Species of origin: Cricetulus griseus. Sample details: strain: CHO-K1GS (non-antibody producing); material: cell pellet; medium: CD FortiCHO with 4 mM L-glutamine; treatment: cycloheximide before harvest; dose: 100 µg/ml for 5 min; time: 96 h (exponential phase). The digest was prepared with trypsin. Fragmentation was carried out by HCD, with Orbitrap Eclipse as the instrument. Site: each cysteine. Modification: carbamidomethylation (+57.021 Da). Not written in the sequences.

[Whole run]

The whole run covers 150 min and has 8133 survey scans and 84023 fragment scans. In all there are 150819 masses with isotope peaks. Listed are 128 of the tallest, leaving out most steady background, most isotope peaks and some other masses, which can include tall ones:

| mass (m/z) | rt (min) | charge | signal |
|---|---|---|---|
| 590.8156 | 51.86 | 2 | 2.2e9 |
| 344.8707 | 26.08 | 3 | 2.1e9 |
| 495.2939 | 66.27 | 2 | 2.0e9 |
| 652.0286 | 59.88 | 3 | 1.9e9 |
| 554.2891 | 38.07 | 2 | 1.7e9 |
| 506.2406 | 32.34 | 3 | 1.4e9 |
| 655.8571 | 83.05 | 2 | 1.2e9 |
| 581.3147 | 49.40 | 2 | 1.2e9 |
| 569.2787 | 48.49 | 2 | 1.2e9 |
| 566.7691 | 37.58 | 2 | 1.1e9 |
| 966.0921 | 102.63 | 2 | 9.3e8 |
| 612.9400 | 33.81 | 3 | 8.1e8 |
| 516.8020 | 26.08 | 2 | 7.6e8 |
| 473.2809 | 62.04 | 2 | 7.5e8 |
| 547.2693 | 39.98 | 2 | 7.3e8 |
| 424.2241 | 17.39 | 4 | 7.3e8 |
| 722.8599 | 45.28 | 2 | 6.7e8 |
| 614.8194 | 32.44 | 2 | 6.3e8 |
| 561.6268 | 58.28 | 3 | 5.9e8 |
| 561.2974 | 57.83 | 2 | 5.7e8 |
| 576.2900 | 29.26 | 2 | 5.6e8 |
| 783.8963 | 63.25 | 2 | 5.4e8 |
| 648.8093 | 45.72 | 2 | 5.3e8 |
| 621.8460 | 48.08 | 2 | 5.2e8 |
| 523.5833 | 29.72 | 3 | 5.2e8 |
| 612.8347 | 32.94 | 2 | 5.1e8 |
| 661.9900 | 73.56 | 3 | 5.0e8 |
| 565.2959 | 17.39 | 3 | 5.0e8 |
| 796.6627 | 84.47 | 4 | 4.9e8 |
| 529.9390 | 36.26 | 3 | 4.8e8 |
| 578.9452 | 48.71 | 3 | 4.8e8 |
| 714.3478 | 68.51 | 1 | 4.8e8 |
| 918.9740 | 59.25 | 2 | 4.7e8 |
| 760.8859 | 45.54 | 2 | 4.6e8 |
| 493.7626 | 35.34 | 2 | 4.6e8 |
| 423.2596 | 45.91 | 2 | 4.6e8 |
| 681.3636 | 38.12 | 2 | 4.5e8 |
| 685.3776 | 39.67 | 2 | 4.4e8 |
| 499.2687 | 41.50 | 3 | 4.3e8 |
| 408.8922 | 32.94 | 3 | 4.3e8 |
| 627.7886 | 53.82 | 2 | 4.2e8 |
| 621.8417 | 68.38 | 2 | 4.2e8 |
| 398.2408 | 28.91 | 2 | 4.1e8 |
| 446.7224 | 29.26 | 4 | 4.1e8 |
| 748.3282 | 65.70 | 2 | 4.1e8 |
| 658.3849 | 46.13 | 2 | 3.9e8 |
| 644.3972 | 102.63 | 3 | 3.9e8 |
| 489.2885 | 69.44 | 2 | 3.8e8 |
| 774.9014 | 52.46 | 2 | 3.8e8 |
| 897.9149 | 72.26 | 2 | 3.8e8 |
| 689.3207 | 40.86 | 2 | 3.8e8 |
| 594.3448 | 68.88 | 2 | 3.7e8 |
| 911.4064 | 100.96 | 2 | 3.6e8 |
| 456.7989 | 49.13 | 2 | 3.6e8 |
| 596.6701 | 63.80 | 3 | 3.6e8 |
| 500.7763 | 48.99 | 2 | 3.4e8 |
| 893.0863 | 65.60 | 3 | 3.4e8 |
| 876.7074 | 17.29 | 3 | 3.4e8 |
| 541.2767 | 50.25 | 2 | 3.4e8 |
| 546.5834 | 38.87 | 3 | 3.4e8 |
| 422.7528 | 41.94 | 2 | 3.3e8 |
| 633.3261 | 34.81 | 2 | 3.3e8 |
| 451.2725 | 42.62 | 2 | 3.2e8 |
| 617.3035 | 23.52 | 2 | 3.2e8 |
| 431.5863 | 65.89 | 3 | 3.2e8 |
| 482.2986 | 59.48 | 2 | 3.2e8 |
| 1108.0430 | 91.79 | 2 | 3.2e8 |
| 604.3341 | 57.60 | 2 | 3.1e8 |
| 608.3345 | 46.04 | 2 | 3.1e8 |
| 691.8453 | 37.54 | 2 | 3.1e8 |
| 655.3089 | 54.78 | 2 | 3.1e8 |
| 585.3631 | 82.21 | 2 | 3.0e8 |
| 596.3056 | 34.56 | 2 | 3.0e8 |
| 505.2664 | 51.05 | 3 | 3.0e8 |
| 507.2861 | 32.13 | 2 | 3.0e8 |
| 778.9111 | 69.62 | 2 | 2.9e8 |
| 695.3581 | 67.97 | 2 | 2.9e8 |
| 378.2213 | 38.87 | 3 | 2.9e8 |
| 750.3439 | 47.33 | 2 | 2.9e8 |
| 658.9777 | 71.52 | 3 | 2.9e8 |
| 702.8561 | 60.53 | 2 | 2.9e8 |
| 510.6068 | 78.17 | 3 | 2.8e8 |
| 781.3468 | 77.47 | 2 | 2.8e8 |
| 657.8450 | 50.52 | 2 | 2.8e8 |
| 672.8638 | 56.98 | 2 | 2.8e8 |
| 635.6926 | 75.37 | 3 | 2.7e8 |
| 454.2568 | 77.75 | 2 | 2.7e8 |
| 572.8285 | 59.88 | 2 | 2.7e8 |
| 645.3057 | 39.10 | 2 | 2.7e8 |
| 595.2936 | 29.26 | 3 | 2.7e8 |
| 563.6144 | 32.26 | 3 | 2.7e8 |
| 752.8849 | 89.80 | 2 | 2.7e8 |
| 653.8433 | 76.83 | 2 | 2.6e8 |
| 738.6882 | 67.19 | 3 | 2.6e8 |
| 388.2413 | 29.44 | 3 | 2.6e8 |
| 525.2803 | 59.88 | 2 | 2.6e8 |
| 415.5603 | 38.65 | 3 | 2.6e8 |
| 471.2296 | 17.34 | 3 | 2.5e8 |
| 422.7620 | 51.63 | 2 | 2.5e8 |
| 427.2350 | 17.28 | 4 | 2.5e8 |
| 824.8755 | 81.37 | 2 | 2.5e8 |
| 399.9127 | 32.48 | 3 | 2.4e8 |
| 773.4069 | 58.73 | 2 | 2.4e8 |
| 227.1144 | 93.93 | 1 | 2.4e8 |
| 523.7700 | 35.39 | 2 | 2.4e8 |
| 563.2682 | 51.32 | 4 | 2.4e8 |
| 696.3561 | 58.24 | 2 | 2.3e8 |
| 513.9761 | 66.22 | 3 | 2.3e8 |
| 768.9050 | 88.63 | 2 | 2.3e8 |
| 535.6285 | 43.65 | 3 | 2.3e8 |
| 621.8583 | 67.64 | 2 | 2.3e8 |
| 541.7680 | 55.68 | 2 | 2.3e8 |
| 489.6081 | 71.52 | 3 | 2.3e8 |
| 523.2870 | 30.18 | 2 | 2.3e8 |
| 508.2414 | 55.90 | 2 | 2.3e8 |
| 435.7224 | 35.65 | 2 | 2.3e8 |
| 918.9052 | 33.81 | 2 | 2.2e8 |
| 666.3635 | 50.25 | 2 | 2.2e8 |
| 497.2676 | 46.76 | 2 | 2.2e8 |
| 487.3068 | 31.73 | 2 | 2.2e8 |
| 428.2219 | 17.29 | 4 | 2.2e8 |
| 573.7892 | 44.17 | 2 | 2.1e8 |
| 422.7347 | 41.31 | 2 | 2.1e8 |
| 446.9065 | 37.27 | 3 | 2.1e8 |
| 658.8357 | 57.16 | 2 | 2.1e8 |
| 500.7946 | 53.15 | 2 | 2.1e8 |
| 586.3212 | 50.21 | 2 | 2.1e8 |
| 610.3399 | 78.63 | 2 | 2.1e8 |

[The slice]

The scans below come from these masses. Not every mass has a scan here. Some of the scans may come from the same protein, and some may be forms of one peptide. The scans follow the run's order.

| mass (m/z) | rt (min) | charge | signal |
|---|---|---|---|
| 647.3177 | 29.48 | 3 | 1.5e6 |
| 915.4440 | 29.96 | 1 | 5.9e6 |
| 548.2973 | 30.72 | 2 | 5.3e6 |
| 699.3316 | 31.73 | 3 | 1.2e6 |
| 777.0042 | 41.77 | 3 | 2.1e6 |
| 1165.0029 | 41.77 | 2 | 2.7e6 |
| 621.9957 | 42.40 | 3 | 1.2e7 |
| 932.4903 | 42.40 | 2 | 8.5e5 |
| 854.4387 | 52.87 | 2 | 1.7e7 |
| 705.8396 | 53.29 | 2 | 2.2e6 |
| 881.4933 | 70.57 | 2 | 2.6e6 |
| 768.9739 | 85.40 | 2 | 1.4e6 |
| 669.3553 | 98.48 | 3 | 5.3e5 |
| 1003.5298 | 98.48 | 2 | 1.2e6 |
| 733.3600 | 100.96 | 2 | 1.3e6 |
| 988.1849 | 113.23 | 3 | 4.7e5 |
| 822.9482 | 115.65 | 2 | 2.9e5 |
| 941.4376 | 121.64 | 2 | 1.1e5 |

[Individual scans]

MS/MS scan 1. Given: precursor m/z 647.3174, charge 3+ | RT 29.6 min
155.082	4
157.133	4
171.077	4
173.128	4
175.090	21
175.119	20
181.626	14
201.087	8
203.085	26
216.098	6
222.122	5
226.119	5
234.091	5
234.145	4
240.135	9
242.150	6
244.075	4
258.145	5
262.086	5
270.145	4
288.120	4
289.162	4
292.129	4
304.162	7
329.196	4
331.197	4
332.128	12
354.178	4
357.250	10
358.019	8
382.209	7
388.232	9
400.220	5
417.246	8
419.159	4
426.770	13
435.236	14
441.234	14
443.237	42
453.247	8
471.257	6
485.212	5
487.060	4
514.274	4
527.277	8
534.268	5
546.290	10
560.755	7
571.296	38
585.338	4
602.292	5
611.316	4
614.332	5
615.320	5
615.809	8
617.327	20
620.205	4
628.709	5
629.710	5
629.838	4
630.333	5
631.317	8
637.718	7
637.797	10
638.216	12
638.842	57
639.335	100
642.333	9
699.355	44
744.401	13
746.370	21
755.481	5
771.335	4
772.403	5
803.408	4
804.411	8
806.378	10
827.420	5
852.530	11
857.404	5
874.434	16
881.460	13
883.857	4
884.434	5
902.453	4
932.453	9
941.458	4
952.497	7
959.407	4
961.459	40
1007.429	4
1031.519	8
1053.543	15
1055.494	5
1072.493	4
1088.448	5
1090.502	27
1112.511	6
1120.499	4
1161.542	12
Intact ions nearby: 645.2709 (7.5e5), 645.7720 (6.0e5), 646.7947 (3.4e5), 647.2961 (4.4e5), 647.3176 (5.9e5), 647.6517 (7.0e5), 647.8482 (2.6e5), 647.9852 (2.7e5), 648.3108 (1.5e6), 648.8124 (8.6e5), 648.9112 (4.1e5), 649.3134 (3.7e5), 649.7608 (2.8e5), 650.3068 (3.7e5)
Leading candidate: GTVAAAASGAAGGGGGGAGAGAPGGGR, secure
Peaks accounted for:
* 175.119 = y1
* 216.098 = int. ASG
* 222.122 = y5++
* 226.119 = int. GAP
* 240.135 = b3-H2O
* 242.150 = int. VAA
* 258.145 = b3
* 289.162 = y3
* 382.209 = b5-H2O
* 400.220 = b5
* 443.237 = y5
* 453.247 = b6-H2O
* 471.257 = b6
* 514.274 = y6
* 571.296 = y7
* 611.316 = b8-H2O
* 642.333 = y8
* 699.355 = y9
* 806.378 = y23++
* 827.420 = y11
* 884.434 = y12
* 941.458 = y13
* 1055.494 = y15
* 1112.511 = y16

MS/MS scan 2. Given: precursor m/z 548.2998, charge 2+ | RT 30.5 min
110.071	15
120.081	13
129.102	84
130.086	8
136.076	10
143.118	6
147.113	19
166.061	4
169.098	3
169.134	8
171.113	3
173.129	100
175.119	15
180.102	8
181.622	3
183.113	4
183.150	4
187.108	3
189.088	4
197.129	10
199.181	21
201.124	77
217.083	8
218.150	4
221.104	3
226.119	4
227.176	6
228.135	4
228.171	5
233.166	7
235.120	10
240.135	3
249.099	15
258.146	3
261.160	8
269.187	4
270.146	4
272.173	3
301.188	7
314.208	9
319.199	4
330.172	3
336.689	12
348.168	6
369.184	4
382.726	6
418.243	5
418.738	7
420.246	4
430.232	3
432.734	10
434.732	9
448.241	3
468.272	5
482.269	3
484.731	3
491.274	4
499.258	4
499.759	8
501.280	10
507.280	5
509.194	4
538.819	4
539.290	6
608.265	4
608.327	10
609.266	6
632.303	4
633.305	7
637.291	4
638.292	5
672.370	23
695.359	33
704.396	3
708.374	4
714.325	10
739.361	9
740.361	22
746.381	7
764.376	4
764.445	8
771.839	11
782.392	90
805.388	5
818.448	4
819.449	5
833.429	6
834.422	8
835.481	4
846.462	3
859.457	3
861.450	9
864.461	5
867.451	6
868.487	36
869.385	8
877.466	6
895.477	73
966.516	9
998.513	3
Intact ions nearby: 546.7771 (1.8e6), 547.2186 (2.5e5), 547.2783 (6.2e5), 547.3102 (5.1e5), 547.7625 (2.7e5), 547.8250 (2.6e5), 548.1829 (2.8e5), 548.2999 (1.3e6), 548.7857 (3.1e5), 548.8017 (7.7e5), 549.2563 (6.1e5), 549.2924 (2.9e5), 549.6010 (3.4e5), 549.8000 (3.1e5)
Leading candidate: SLLSSTSTTAK, secure
Peaks accounted for:
* 129.102 = y1-H2O
* 130.086 = y1-NH3
* 147.113 = y1
* 173.129 = a2
* 183.113 = b2-H2O
* 189.088 = int. ST
* 199.181 = int. LL-CO
* 201.124 = b2
* 218.150 = y2
* 227.176 = int. LL
* 301.188 = y3-H2O
* 314.208 = b3
* 319.199 = y3
* 420.246 = y4
* 448.241 = y9++
* 507.280 = y5
* 539.290 = prec-H2O++
* 608.327 = y6
* 695.359 = y7
* 764.376 = y8-H2O
* 782.392 = y8
* 877.466 = y9-H2O
* 895.477 = y9

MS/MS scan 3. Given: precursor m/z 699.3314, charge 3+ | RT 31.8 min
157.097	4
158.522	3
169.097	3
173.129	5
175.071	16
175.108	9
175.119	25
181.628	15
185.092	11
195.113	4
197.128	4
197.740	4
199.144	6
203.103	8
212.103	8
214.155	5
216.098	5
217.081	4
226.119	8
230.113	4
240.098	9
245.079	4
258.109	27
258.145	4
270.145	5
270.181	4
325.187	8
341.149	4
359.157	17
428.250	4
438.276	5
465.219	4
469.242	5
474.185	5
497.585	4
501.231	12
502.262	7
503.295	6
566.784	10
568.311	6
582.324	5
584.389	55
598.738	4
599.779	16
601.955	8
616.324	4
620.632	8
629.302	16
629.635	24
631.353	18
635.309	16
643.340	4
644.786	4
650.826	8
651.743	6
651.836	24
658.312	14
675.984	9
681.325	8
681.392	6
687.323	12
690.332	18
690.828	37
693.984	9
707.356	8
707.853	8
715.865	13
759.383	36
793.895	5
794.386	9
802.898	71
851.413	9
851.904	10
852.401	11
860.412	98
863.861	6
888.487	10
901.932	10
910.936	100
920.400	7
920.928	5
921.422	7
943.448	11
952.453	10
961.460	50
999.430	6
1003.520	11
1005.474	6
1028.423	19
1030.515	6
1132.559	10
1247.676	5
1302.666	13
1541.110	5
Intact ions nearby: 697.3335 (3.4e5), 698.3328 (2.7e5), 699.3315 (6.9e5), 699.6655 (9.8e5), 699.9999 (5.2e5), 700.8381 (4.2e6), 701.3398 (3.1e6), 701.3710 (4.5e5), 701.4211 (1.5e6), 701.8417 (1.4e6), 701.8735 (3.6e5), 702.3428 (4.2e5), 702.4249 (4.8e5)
Leading candidate: SSTTDSSQGLEDKEQNLTR, secure
Peaks accounted for:
* 175.071 = b2
* 175.108 = int. TT-CO
* 175.119 = y1
* 185.092 = int. TT-H2O
* 203.103 = int. TT
* 216.098 = int. SQ
* 217.081 = int. TD
* 245.079 = int. ED
* 258.109 = b3-H2O
* 258.145 = int. KE
* 359.157 = b4-H2O
* 474.185 = b5-H2O
* 501.231 = int. DKEQ
* 502.262 = y8++
* 503.295 = y4
* 566.784 = y9++
* 631.353 = y5
* 651.836 = y11++
* 707.356 = y12-NH3++
* 707.853 = y12-NH3++ isotope
* 715.865 = y12++
* 759.383 = y13++
* 793.895 = y14-H2O++
* 794.386 = y14-NH3++
* 802.898 = y14++
* 851.413 = y15-H2O++
* 851.904 = y15-NH3++
* 852.401 = y15-NH3++ isotope
* 860.412 = y15++
* 888.487 = y7
* 901.932 = y16-H2O++
* 910.936 = y16++
* 952.453 = y17-H2O++
* 961.460 = y17++
* 1003.520 = y8
* 1132.559 = y9
* 1302.666 = y11

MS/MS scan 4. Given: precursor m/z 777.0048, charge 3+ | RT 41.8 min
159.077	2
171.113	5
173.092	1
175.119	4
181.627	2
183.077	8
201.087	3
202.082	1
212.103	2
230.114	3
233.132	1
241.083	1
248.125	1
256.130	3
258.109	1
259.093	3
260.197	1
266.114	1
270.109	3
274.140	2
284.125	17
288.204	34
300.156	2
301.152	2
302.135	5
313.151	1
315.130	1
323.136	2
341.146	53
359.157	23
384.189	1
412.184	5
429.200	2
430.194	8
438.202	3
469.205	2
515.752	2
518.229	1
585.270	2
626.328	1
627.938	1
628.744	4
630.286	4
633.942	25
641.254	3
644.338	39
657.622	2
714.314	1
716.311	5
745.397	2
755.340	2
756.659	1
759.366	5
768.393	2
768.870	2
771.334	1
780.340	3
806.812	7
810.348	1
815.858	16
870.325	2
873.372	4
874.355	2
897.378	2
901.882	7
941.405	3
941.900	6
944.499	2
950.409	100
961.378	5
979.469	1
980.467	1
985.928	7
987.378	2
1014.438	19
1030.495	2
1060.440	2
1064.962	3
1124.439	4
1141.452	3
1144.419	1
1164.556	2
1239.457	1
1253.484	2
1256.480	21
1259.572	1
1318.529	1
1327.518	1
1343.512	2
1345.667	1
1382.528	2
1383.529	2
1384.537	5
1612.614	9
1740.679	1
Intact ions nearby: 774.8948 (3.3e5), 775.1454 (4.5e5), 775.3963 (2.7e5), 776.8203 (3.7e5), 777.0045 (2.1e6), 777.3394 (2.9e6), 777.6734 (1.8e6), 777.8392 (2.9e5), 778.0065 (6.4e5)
Leading candidate: (+42.01)-SATGAPGDAQGDNDRDDPSGDLR, secure
Peaks accounted for:
* 159.077 = int. TG
* 173.092 = a2
* 175.119 = y1
* 183.077 = b2-H2O
* 201.087 = b2
* 212.103 = int. ATG-H2O
* 230.114 = int. ATG
* 270.109 = int. PGD
* 284.125 = b3-H2O
* 288.204 = y2
* 301.152 = int. ATGA
* 302.135 = b3
* 315.130 = int. DAQ
* 341.146 = b4-H2O
* 359.157 = b4
* 412.184 = b5-H2O
* 430.194 = b5
* 469.205 = int. PGDAQ
* 515.752 = y9++
* 626.328 = y6-H2O
* 630.286 = y11++
* 644.338 = y6
* 716.311 = y13++
* 759.366 = y7
* 771.334 = prec-NH3+++
* 780.340 = y14++
* 815.858 = y15++
* 873.372 = y16++
* 901.882 = y17++
* 941.405 = y18-H2O++
* 941.900 = y18-NH3++
* 950.409 = y18++
* 985.928 = y19++
* 1014.438 = y20++
* 1030.495 = y9
* 1064.962 = y21++
* 1259.572 = y11

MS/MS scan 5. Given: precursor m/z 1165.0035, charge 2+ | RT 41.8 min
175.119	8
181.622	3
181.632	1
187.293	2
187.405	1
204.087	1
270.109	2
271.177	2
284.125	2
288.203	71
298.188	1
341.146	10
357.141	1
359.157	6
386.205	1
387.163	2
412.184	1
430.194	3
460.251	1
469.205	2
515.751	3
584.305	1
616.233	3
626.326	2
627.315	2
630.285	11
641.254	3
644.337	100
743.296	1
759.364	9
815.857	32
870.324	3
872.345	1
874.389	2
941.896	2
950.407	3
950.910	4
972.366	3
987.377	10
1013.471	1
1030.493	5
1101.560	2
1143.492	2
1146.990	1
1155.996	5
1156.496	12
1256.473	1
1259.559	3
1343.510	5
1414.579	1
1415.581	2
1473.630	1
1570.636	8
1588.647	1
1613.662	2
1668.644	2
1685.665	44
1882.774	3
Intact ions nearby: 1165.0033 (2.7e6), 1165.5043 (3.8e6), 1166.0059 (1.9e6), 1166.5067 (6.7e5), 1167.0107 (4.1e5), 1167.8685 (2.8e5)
Same neutral mass as scan 4, at another charge and at about the same time. Recurring here: that scan's y2, y6, y7, y9, y11, y11++, y15++ and y18++.
Leading candidate: (+42.01)-SATGAPGDAQGDNDRDDPSGDLR, secure
Peaks accounted for:
* 175.119 = y1
* 270.109 = int. PGD
* 271.177 = y2-NH3
* 284.125 = b3-H2O
* 288.203 = y2
* 341.146 = b4-H2O
* 357.141 = int. DPSG
* 359.157 = b4
* 386.205 = y3-NH3
* 387.163 = int. DRD
* 412.184 = b5-H2O
* 430.194 = b5
* 460.251 = y4
* 469.205 = int. PGDAQ
* 626.326 = y6-H2O
* 627.315 = y6-NH3
* 630.285 = y11++
* 644.337 = y6
* 759.364 = y7
* 815.857 = y15++
* 874.389 = y8
* 941.896 = y18-NH3++
* 950.407 = y18++
* 950.910 = y18++ isotope
* 1013.471 = y9-NH3
* 1030.493 = y9
* 1155.996 = prec-H2O++
* 1156.496 = prec-NH3++
* 1259.559 = y11
* 1414.579 = y13-NH3
* 1415.581 = y13-NH3 isotope
* 1570.636 = b16
* 1668.644 = b17-NH3
* 1685.665 = b17
* 1882.774 = y18-NH3

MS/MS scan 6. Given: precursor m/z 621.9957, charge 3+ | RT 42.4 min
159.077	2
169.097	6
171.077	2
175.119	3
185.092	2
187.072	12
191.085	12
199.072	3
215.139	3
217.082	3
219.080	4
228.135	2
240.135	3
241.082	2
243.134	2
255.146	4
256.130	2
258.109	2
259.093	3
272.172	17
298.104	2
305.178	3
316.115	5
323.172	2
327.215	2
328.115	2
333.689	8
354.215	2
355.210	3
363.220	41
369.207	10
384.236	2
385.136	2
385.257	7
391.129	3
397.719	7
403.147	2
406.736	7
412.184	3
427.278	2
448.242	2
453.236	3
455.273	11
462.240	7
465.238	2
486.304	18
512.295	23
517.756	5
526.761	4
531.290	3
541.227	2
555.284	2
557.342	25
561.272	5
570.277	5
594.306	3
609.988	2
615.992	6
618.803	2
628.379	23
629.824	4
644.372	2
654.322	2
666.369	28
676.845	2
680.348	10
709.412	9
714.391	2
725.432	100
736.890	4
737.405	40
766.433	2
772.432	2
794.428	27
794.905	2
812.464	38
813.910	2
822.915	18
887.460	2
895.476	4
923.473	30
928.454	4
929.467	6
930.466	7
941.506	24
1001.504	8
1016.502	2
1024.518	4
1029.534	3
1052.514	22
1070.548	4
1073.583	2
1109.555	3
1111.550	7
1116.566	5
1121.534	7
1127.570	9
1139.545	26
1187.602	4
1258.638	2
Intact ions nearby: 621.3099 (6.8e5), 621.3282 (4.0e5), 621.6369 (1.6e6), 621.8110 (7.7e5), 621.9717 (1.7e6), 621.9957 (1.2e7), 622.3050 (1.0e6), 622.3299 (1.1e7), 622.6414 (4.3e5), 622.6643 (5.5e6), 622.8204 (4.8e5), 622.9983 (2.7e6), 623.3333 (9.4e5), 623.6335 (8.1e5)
Leading candidate: RGLGAGPGAGEESPAATLPR, secure
Peaks accounted for:
* 159.077 = int. GE-CO
* 169.097 = int. PA
* 175.119 = y1
* 185.092 = int. SP
* 187.072 = int. GE
* 199.072 = int. ES-H2O
* 215.139 = int. TL
* 217.082 = int. ES
* 228.135 = int. GLG
* 240.135 = int. PAA
* 241.082 = int. EE-H2O
* 255.146 = y2-NH3
* 256.130 = int. SPA
* 258.109 = int. AGE
* 259.093 = int. EE
* 272.172 = y2
* 298.104 = int. GEE-H2O
* 305.178 = b7++
* 316.115 = int. GEE
* 327.215 = b3
* 333.689 = b8++
* 354.215 = y7-H2O++
* 363.220 = y7++
* 369.207 = b9++
* 384.236 = b4
* 385.257 = y3
* 397.719 = b10++
* 403.147 = int. GEES
* 406.736 = y8++
* 412.184 = int. PGAGE
* 427.278 = a5
* 453.236 = b11-H2O++
* 455.273 = b5
* 462.240 = b11++
* 486.304 = y4
* 512.295 = b6
* 517.756 = b12-H2O++
* 526.761 = b12++
* 541.227 = int. PGAGEE
* 555.284 = y11-H2O++
* 557.342 = y5
* 561.272 = b13-H2O++
* 570.277 = b13++
* 615.992 = prec-H2O+++
* 618.803 = b14++
* 628.379 = y6
* 654.322 = b15++
* 666.369 = b8
* 676.845 = y14++
* 709.412 = a9
* 725.432 = y7
* 737.405 = b9
* 766.433 = a10
* 794.428 = b10
* 812.464 = y8
* 895.476 = a11
* 923.473 = b11
* 941.506 = y9
* 1024.518 = a12
* 1052.514 = b12
* 1070.548 = y10
* 1109.555 = y11-H2O
* 1111.550 = a13
* 1121.534 = b13-H2O
* 1127.570 = y11
* 1139.545 = b13
Further peaks fit a co-eluting peptide: SMGDITAASVSEANKEPR/3 at m/z 621.64, with b2 219.080, b4 391.129, y6 714.391, y8 930.466, y9 1029.534, y10 1116.566, y11 1187.602, y12 1258.638

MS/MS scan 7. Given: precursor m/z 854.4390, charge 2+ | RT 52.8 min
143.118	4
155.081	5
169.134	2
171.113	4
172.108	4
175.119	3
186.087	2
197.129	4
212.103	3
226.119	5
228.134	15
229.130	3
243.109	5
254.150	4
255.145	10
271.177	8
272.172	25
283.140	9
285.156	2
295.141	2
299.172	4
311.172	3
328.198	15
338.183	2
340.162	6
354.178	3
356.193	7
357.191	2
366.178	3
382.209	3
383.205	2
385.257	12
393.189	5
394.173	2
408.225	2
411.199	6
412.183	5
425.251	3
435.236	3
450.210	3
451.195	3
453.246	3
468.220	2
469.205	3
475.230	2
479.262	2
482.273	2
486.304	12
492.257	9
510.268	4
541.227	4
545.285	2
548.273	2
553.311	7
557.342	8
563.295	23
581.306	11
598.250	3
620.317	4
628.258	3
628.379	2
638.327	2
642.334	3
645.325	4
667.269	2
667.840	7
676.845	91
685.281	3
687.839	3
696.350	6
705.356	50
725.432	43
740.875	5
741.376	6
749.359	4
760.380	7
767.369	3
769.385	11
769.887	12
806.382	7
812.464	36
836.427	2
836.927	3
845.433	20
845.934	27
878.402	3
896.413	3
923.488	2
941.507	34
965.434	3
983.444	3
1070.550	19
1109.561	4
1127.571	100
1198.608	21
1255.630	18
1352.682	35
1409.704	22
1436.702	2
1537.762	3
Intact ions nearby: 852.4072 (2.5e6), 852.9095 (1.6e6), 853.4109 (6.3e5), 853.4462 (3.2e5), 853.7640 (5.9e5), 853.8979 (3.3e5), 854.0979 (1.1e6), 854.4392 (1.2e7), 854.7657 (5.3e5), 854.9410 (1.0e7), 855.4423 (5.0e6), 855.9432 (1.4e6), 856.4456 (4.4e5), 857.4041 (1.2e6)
Compared with scan 6, this peptide measures about 156.10 Da lighter. The peaks in common include scan 6's y5, y6, y7, y8, y9, y10, y11 and y14++. Moved by the same mass: that scan's b3 to 171.113 (b2 here), b4 to 228.134 (b3 here), b5 to 299.172 (b4 here), b6 to 356.193 (b5 here), b8 to 510.268 (b7 here).
Leading candidate: GLGAGPGAGEESPAATLPR, secure
Peaks accounted for:
* 143.118 = a2
* 155.081 = int. GP
* 171.113 = b2
* 175.119 = y1
* 186.087 = int. GAG
* 212.103 = int. GPG
* 226.119 = int. AGP
* 228.134 = b3
* 255.145 = y2-NH3
* 271.177 = a4
* 272.172 = y2
* 283.140 = int. GAGP
* 299.172 = b4
* 328.198 = a5
* 338.183 = b5-H2O
* 356.193 = b5
* 385.257 = y3
* 412.183 = int. PGAGE
* 425.251 = a6
* 435.236 = b6-H2O
* 453.246 = b6
* 482.273 = a7
* 486.304 = y4
* 492.257 = b7-H2O
* 510.268 = b7
* 541.227 = int. PGAGEE
* 553.311 = a8
* 557.342 = y5
* 563.295 = b8-H2O
* 581.306 = b8
* 620.317 = b9-H2O
* 628.379 = y6
* 638.327 = b9
* 667.840 = y14-H2O++
* 676.845 = y14++
* 696.350 = y15-H2O++
* 705.356 = y15++
* 725.432 = y7
* 740.875 = y16++
* 741.376 = y16++ isotope
* 749.359 = b10-H2O
* 760.380 = y17-H2O++
* 767.369 = b10
* 769.385 = y17++
* 769.887 = y17++ isotope
* 812.464 = y8
* 845.433 = prec-H2O++
* 845.934 = prec-H2O++ isotope
* 878.402 = b11-H2O
* 896.413 = b11
* 923.488 = y9-H2O
* 941.507 = y9
* 965.434 = b12-H2O
* 983.444 = b12
* 1070.550 = y10
* 1109.561 = y11-H2O
* 1127.571 = y11
* 1198.608 = y12
* 1255.630 = y13
* 1352.682 = y14
* 1409.704 = y15
* 1436.702 = b17
* 1537.762 = y17

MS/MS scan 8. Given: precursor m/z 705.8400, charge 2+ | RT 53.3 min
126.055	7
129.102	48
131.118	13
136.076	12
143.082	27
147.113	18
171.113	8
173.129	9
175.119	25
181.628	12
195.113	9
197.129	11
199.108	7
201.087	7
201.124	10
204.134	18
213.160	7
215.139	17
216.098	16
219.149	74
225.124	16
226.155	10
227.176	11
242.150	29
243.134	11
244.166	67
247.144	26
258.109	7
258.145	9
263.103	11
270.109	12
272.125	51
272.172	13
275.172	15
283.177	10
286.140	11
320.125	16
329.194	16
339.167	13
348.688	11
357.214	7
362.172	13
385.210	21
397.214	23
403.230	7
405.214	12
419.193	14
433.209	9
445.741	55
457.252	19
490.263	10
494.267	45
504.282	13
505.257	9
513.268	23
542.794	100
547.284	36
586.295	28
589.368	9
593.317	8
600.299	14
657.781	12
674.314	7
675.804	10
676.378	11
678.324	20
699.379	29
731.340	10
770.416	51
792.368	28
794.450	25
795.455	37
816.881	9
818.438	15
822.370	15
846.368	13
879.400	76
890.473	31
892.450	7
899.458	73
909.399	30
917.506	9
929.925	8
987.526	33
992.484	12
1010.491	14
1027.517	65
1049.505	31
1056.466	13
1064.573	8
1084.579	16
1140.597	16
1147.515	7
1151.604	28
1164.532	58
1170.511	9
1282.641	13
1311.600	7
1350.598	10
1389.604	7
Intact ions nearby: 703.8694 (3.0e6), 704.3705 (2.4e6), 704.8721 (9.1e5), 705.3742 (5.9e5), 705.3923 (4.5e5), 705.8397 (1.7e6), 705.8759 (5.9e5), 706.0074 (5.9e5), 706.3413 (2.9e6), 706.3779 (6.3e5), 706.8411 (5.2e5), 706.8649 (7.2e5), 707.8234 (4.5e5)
Leading candidate: VFDGLSNMGSQAGK, secure
Peaks accounted for:
* 129.102 = y1-H2O
* 147.113 = y1
* 204.134 = y2
* 219.149 = a2
* 247.144 = b2
* 258.145 = y3-NH3
* 275.172 = y3
* 286.140 = int. DGL
* 320.125 = int. FDG
* 362.172 = b3
* 403.230 = y4
* 419.193 = b4
* 433.209 = int. FDGL
* 490.263 = y5
* 547.284 = y6
* 678.324 = y7
* 792.368 = y8
* 879.400 = y9
* 992.484 = y10
* 1049.505 = y11
* 1147.515 = y12-NH3
* 1164.532 = y12
* 1311.600 = y13
Further peaks fit a co-eluting peptide: KMSFVNDLTVTR/2 at m/z 705.88, with y1 175.119, y5 589.368, y7 818.438, y8 917.506, y9 1064.573, y10 1151.604, y11 1282.641

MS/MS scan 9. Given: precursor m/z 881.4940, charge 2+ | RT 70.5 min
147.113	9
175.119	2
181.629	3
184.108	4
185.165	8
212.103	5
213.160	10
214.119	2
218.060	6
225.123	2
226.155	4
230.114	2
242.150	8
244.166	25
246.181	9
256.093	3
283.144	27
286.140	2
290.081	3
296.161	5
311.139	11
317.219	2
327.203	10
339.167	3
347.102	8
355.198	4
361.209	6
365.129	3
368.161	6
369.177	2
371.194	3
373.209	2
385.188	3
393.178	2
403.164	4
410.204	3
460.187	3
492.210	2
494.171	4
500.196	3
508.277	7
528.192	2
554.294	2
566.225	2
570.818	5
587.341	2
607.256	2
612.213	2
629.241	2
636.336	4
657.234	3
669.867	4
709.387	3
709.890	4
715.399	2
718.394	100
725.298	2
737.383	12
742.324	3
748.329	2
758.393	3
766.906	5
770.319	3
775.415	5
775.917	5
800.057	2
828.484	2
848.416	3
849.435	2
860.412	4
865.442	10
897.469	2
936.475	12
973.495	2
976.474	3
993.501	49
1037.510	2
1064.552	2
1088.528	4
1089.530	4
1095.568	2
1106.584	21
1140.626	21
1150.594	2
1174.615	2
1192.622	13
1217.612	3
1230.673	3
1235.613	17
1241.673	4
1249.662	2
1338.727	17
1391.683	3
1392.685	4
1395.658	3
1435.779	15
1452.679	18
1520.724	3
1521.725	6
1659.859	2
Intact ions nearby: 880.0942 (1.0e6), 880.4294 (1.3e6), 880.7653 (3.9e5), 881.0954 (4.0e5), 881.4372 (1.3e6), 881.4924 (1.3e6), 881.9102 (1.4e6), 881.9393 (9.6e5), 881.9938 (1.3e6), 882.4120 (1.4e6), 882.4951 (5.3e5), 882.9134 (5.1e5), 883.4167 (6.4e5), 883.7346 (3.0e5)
Leading candidate: LVNPPTPSQLQTLEPK, secure
Peaks accounted for:
* 147.113 = y1
* 185.165 = a2
* 213.160 = b2
* 226.155 = y2-H2O
* 244.166 = y2
* 286.140 = int. TPS
* 296.161 = int. PPT
* 327.203 = b3
* 355.198 = y3-H2O
* 373.209 = y3
* 410.204 = int. NPPT
* 554.294 = int. PSQLQ
* 570.818 = y10++
* 587.341 = y5
* 669.867 = y12++
* 709.387 = y13-H2O++
* 709.890 = y13-H2O++ isotope
* 715.399 = y6
* 718.394 = y13++
* 766.906 = y14-NH3++
* 775.415 = y14++
* 775.917 = y14++ isotope
* 828.484 = y7
* 1140.626 = y10
* 1241.673 = y11
* 1338.727 = y12
* 1435.779 = y13

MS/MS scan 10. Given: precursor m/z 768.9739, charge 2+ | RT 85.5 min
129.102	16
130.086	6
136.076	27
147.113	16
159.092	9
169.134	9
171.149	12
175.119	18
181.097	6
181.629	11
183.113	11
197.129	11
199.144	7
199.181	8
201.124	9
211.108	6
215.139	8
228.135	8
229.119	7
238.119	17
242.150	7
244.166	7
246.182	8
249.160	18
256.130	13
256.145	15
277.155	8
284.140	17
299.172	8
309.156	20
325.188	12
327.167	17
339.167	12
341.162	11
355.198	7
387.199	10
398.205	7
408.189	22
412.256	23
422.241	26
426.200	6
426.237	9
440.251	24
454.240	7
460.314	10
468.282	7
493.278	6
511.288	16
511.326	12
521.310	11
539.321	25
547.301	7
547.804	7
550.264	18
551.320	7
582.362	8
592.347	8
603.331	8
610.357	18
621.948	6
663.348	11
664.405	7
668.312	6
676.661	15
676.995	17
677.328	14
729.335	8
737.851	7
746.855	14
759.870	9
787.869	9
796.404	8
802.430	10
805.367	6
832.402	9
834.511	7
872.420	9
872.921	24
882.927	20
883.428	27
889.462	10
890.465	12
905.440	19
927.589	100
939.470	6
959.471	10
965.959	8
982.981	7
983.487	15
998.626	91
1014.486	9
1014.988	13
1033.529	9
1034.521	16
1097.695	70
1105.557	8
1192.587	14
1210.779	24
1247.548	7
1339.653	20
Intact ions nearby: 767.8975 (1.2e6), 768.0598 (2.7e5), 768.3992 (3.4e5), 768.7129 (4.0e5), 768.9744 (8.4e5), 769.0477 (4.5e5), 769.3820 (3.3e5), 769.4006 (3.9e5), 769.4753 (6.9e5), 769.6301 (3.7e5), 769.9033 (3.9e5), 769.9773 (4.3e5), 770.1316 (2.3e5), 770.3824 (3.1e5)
Leading candidate: GPTALVAPASVITIVK, secure
Peaks accounted for:
* 129.102 = y1-H2O
* 130.086 = y1-NH3
* 147.113 = y1
* 228.135 = a3
* 238.119 = b3-H2O
* 246.182 = y2
* 256.130 = b3
* 299.172 = a4
* 309.156 = b4-H2O
* 327.167 = b4
* 355.198 = int. PASV
* 412.256 = a5
* 422.241 = b5-H2O
* 440.251 = b5
* 460.314 = y4
* 468.282 = int. PASVI
* 511.326 = a6
* 521.310 = b6-H2O
* 539.321 = b6
* 582.362 = a7
* 592.347 = b7-H2O
* 610.357 = b7
* 927.589 = y9
* 998.626 = y10
* 1097.695 = y11
* 1210.779 = y12

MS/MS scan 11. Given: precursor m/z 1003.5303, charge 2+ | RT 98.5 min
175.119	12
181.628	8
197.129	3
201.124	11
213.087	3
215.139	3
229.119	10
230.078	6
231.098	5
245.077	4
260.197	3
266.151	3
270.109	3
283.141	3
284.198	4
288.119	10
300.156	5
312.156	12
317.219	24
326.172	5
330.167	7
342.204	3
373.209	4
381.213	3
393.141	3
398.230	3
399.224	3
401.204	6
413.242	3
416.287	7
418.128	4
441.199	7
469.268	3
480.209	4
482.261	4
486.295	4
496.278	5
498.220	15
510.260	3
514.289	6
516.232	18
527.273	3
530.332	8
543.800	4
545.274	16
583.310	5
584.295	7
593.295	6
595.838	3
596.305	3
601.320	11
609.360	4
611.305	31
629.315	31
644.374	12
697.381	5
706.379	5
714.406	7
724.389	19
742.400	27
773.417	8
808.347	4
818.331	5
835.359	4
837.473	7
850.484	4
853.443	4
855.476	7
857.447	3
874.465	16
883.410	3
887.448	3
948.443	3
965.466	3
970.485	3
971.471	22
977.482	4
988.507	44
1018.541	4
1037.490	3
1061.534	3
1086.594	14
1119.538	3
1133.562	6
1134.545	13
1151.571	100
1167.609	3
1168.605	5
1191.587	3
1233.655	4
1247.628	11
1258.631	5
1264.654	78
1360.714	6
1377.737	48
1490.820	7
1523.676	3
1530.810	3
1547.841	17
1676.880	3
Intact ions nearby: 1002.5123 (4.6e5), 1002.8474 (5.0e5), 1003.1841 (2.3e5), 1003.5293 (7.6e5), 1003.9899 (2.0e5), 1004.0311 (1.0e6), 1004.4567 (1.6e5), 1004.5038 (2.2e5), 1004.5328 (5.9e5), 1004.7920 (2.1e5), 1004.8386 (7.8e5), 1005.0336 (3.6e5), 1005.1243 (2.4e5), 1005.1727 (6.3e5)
Leading candidate: DLTEGLLLYNTENNVGLK, secure
Peaks accounted for:
* 197.129 = int. LT-H2O
* 201.124 = a2
* 213.087 = int. TE-H2O
* 215.139 = int. LT
* 229.119 = b2
* 231.098 = int. TE
* 260.197 = y2
* 270.109 = int. TEG-H2O
* 284.198 = int. GLL
* 288.119 = int. TEG
* 300.156 = int. EGL
* 312.156 = b3-H2O
* 317.219 = y3
* 330.167 = b3
* 401.204 = int. LTEG
* 413.242 = int. EGLL
* 416.287 = y4
* 441.199 = b4-H2O
* 498.220 = b5-H2O
* 516.232 = b5
* 530.332 = y5
* 601.320 = a6
* 611.305 = b6-H2O
* 629.315 = b6
* 644.374 = y6
* 714.406 = a7
* 724.389 = b7-H2O
* 742.400 = b7
* 773.417 = y7
* 837.473 = b8-H2O
* 855.476 = b8
* 874.465 = y8
* 988.507 = y9
* 1018.541 = b9
* 1133.562 = y10-H2O
* 1134.545 = y10-NH3
* 1151.571 = y10
* 1247.628 = y11-NH3
* 1264.654 = y11
* 1360.714 = y12-NH3
* 1377.737 = y12
* 1490.820 = y13
* 1530.810 = y14-NH3
* 1547.841 = y14
* 1676.880 = y15

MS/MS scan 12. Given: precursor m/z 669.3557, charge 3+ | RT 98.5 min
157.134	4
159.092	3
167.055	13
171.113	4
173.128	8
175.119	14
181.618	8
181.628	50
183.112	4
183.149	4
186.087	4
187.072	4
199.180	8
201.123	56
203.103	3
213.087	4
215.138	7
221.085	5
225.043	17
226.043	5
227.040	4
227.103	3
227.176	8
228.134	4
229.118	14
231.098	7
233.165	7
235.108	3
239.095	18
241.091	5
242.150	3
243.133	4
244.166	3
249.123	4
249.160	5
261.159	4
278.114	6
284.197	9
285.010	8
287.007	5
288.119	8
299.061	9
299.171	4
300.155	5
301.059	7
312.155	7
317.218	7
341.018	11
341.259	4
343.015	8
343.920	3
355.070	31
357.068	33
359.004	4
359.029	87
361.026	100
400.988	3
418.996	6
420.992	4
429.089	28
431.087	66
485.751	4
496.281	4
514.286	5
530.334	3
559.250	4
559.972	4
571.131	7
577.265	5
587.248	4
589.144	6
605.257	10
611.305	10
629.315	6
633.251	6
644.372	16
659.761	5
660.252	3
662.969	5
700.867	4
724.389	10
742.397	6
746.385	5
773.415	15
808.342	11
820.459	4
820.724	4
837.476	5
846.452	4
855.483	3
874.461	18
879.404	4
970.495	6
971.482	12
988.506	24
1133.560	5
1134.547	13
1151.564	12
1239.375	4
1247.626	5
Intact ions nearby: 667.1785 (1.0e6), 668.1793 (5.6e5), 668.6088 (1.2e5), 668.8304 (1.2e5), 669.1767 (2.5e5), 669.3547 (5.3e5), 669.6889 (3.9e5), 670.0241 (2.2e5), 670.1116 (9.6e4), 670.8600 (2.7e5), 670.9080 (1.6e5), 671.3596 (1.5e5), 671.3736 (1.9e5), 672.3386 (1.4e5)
The same neutral mass as scan 11, at another charge and at about the same time. Shared peaks include that scan's b8, y3, y5, y6, y7, y8, y9 and y10.
Leading candidate: DLTEGLLLYNTENNVGLK, secure
Peaks accounted for:
* 201.123 = a2
* 229.118 = b2
* 284.197 = int. GLL
* 288.119 = int. TEG
* 300.155 = int. EGL
* 312.155 = b3-H2O
* 317.218 = y3
* 485.751 = y9-H2O++
* 530.334 = y5
* 611.305 = b6-H2O
* 629.315 = b6
* 644.372 = y6
* 724.389 = b7-H2O
* 742.397 = b7
* 773.415 = y7
* 837.476 = b8-H2O
* 855.483 = b8
* 874.461 = y8
* 970.495 = y9-H2O
* 971.482 = y9-NH3
* 988.506 = y9
* 1133.560 = y10-H2O
* 1134.547 = y10-NH3
* 1151.564 = y10
* 1247.626 = y11-NH3

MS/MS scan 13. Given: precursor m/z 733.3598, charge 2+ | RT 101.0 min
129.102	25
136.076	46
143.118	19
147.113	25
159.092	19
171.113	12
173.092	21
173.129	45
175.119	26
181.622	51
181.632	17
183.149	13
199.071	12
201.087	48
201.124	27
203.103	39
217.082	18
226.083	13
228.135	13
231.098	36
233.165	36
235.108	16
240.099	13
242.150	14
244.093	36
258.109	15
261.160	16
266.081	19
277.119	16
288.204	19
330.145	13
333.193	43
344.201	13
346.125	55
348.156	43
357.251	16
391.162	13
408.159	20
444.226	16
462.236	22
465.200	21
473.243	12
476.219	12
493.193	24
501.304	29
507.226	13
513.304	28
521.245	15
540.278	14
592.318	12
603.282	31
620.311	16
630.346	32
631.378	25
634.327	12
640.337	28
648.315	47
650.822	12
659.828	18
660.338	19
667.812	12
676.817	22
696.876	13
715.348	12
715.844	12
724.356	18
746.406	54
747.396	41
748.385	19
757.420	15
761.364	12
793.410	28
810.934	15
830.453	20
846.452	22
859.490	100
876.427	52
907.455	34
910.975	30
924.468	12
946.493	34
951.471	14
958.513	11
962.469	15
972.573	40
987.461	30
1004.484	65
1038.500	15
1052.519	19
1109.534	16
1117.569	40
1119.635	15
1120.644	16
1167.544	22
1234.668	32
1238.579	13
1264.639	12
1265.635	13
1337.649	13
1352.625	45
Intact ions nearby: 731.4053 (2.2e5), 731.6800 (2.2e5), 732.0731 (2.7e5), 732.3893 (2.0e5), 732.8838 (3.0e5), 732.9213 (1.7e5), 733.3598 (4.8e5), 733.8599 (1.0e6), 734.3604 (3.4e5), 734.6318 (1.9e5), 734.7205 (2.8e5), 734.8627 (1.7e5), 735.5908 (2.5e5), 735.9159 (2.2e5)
Leading candidate: EAFLQEVWEWK via the M+1 peak, probable
Peaks accounted for:
* 129.102 = y1-H2O
* 147.113 = y1
* 159.092 = imm W
* 173.092 = a2
* 201.087 = b2
* 330.145 = b3-H2O
* 333.193 = y2
* 348.156 = b3
* 444.226 = y3-H2O
* 462.236 = y3
* 648.315 = y4
* 659.828 = y10-NH3++
* 724.356 = prec-NH3++
* 876.427 = y6
* 987.461 = y7-NH3
* 1004.484 = y7
* 1117.569 = y8
* 1264.639 = y9
* 1265.635 = y9 isotope
Further peaks fit a co-eluting peptide: TEDFILDTLELR/2 at m/z 732.89, with y1 175.119, b2 231.098, y2 288.204, b3 346.125, b4 493.193, y5 631.378, y6 746.406, y7 859.490, y8 972.573, y9 1119.635, y10 1234.668

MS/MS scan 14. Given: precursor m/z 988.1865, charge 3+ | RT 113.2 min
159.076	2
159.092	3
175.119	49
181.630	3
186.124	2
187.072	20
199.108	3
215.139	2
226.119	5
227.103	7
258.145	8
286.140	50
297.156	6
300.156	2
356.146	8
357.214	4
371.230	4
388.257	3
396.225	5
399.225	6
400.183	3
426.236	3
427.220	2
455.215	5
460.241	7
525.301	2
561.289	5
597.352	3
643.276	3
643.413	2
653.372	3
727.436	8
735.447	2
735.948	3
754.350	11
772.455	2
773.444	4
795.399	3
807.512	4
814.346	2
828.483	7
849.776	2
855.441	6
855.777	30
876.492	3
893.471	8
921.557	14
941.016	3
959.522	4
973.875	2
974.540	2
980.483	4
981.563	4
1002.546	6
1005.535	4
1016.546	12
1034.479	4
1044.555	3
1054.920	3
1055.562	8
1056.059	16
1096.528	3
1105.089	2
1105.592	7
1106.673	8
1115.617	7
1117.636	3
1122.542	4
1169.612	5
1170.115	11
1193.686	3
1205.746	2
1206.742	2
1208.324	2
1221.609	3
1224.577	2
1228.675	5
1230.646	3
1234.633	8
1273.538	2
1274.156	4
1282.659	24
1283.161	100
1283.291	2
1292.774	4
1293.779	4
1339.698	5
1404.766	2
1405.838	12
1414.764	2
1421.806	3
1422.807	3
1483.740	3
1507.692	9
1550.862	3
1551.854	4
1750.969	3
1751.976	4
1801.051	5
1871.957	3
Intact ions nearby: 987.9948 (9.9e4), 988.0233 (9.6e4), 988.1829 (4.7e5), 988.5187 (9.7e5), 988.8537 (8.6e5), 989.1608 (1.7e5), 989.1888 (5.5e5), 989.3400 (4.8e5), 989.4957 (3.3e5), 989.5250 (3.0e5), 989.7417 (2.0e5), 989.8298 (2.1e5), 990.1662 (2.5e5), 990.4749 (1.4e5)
Leading candidate: GEVLPEEVTEESLEESVGKPLYLIFR, secure
Peaks accounted for:
* 159.076 = a2
* 175.119 = y1
* 187.072 = b2
* 258.145 = a3
* 286.140 = b3
* 356.146 = int. PEE
* 371.230 = a4
* 399.225 = b4
* 455.215 = int. PEEV
* 921.557 = y7
* 1055.562 = y18++
* 1056.059 = y18++ isotope
* 1105.089 = y19++
* 1106.673 = y9
* 1169.612 = y20++
* 1170.115 = y20++ isotope
* 1205.746 = y10
* 1206.742 = y10 isotope
* 1274.156 = y22-NH3++
* 1282.659 = y22++
* 1292.774 = y11
* 1293.779 = y11 isotope
* 1421.806 = y12
* 1422.807 = y12 isotope
* 1550.862 = y13
* 1551.854 = y13 isotope
* 1750.969 = y15
* 1751.976 = y15 isotope

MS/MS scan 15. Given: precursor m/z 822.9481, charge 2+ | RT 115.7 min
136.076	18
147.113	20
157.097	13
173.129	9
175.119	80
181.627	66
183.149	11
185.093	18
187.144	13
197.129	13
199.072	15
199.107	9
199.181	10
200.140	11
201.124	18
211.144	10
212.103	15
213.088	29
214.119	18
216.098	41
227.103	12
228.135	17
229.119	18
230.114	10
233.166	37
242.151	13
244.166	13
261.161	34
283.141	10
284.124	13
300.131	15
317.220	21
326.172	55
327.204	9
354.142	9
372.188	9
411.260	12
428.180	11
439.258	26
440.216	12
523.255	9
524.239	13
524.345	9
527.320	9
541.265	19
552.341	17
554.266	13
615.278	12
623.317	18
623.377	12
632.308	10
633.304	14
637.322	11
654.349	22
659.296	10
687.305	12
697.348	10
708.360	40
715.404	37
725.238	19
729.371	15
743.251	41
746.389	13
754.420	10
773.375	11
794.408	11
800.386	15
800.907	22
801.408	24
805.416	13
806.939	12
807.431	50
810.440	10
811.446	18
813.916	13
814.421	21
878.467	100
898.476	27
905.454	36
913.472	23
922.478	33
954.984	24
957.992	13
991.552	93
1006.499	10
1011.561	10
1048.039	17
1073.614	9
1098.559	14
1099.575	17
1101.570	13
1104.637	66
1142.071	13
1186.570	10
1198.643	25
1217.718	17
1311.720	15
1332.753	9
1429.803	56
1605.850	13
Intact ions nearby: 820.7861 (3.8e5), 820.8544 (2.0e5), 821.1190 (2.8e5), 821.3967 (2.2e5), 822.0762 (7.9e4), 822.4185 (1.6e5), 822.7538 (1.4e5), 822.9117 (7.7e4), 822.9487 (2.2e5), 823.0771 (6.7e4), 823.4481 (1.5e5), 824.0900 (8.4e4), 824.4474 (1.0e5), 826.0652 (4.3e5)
Leading candidate: TNPDLLLAVFEDAVK, secure
Peaks accounted for:
* 147.113 = y1
* 199.072 = b2-NH3
* 216.098 = b2
* 317.220 = y3
* 326.172 = int. PDL
* 428.180 = b4
* 439.258 = int. PDLL
* 440.216 = int. NPDL
* 523.255 = b5-H2O
* 524.239 = b5-NH3
* 541.265 = b5
* 552.341 = int. PDLLL
* 623.377 = int. PDLLLA
* 637.322 = b6-NH3
* 654.349 = b6
* 708.360 = y6
* 715.404 = y13++
* 807.431 = y7
* 878.467 = y8
* 991.552 = y9
* 1104.637 = y10
* 1217.718 = y11
* 1332.753 = y12
* 1429.803 = y13

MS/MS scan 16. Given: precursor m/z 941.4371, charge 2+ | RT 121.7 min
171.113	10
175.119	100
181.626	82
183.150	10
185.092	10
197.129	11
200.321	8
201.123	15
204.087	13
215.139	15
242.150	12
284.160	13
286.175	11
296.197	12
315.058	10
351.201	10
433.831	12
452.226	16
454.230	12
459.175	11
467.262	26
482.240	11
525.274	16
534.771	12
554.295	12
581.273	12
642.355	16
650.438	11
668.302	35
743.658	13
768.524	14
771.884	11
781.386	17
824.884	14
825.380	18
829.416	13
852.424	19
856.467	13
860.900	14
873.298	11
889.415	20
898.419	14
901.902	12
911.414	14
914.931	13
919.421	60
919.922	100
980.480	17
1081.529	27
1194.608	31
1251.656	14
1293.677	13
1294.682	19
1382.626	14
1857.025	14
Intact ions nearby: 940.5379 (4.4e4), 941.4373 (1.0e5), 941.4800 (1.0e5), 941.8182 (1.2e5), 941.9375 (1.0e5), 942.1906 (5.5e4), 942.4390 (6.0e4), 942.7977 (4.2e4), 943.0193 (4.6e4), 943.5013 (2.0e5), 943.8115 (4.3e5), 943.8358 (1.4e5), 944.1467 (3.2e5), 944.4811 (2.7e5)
Leading candidate: no reliable match

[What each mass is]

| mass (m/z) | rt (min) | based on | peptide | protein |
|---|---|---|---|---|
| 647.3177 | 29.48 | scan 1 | GTVAAAASGAAGGGGGGAGAGAPGGGR | Ints3 |
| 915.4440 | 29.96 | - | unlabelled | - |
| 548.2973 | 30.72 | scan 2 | SLLSSTSTTAK | Protein phosphatase 1 regulatory subunit (A0A8C2MD94) |
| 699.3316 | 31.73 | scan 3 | SSTTDSSQGLEDKEQNLTR | Zfc3h1 |
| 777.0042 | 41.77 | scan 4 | (+42.01)-SATGAPGDAQGDNDRDDPSGDLR | Acyl-coenzyme A thioesterase 8 (A0A8C2QIH6) |
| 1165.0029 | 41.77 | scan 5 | (+42.01)-SATGAPGDAQGDNDRDDPSGDLR | Acyl-coenzyme A thioesterase 8 (A0A8C2QIH6) |
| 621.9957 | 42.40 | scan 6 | RGLGAGPGAGEESPAATLPR | Pgrmc2 |
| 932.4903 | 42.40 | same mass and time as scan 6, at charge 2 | RGLGAGPGAGEESPAATLPR | Pgrmc2 |
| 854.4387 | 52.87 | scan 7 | GLGAGPGAGEESPAATLPR | Pgrmc2 |
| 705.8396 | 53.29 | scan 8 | VFDGLSNMGSQAGK | Suprabasin (G3HPT8) |
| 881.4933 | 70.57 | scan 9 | LVNPPTPSQLQTLEPK | Acyl-coenzyme A thioesterase 8 (A0A8C2QIH6) |
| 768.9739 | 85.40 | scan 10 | GPTALVAPASVITIVK | Maff |
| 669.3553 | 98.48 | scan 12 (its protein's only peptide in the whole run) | DLTEGLLLYNTENNVGLK | Tspan9 (rests on one peptide) |
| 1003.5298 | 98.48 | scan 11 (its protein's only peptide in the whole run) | DLTEGLLLYNTENNVGLK | Tspan9 (rests on one peptide) |
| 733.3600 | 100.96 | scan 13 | EAFLQEVWEWK via the M+1 peak | - |
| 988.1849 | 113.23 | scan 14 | GEVLPEEVTEESLEESVGKPLYLIFR | Ints3 |
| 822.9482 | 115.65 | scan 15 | TNPDLLLAVFEDAVK | Zfc3h1 |
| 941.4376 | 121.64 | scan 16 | unlabelled | - |

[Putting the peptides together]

- Scans 1 and 14: 2 peptides of Integrator complex subunit 3 isoform X1 (Ints3, A0A9J7F730). These scans cover residues 8-34 and 633-658 of its 1043 residues.
- Scans 3 and 15: 2 peptides of Zinc finger C3H1 domain-containing protein isoform X2 (Zfc3h1, A0A9J7F5V8). These scans cover residues 348-366 and 1587-1601 of its 2005 residues.
- Scans 4, 5 and 9: 2 peptides of Acyl-coenzyme A thioesterase 8 (LOC100761464, A0A8C2QIH6). These scans cover residues 2-24 and 190-205 of its 320 residues.
- Scans 6 and 7: 2 peptides of Membrane-associated progesterone receptor component 2 isoform X2 (Pgrmc2, A0A8C2MME9). These scans cover residues 75-94 of its 220 residues.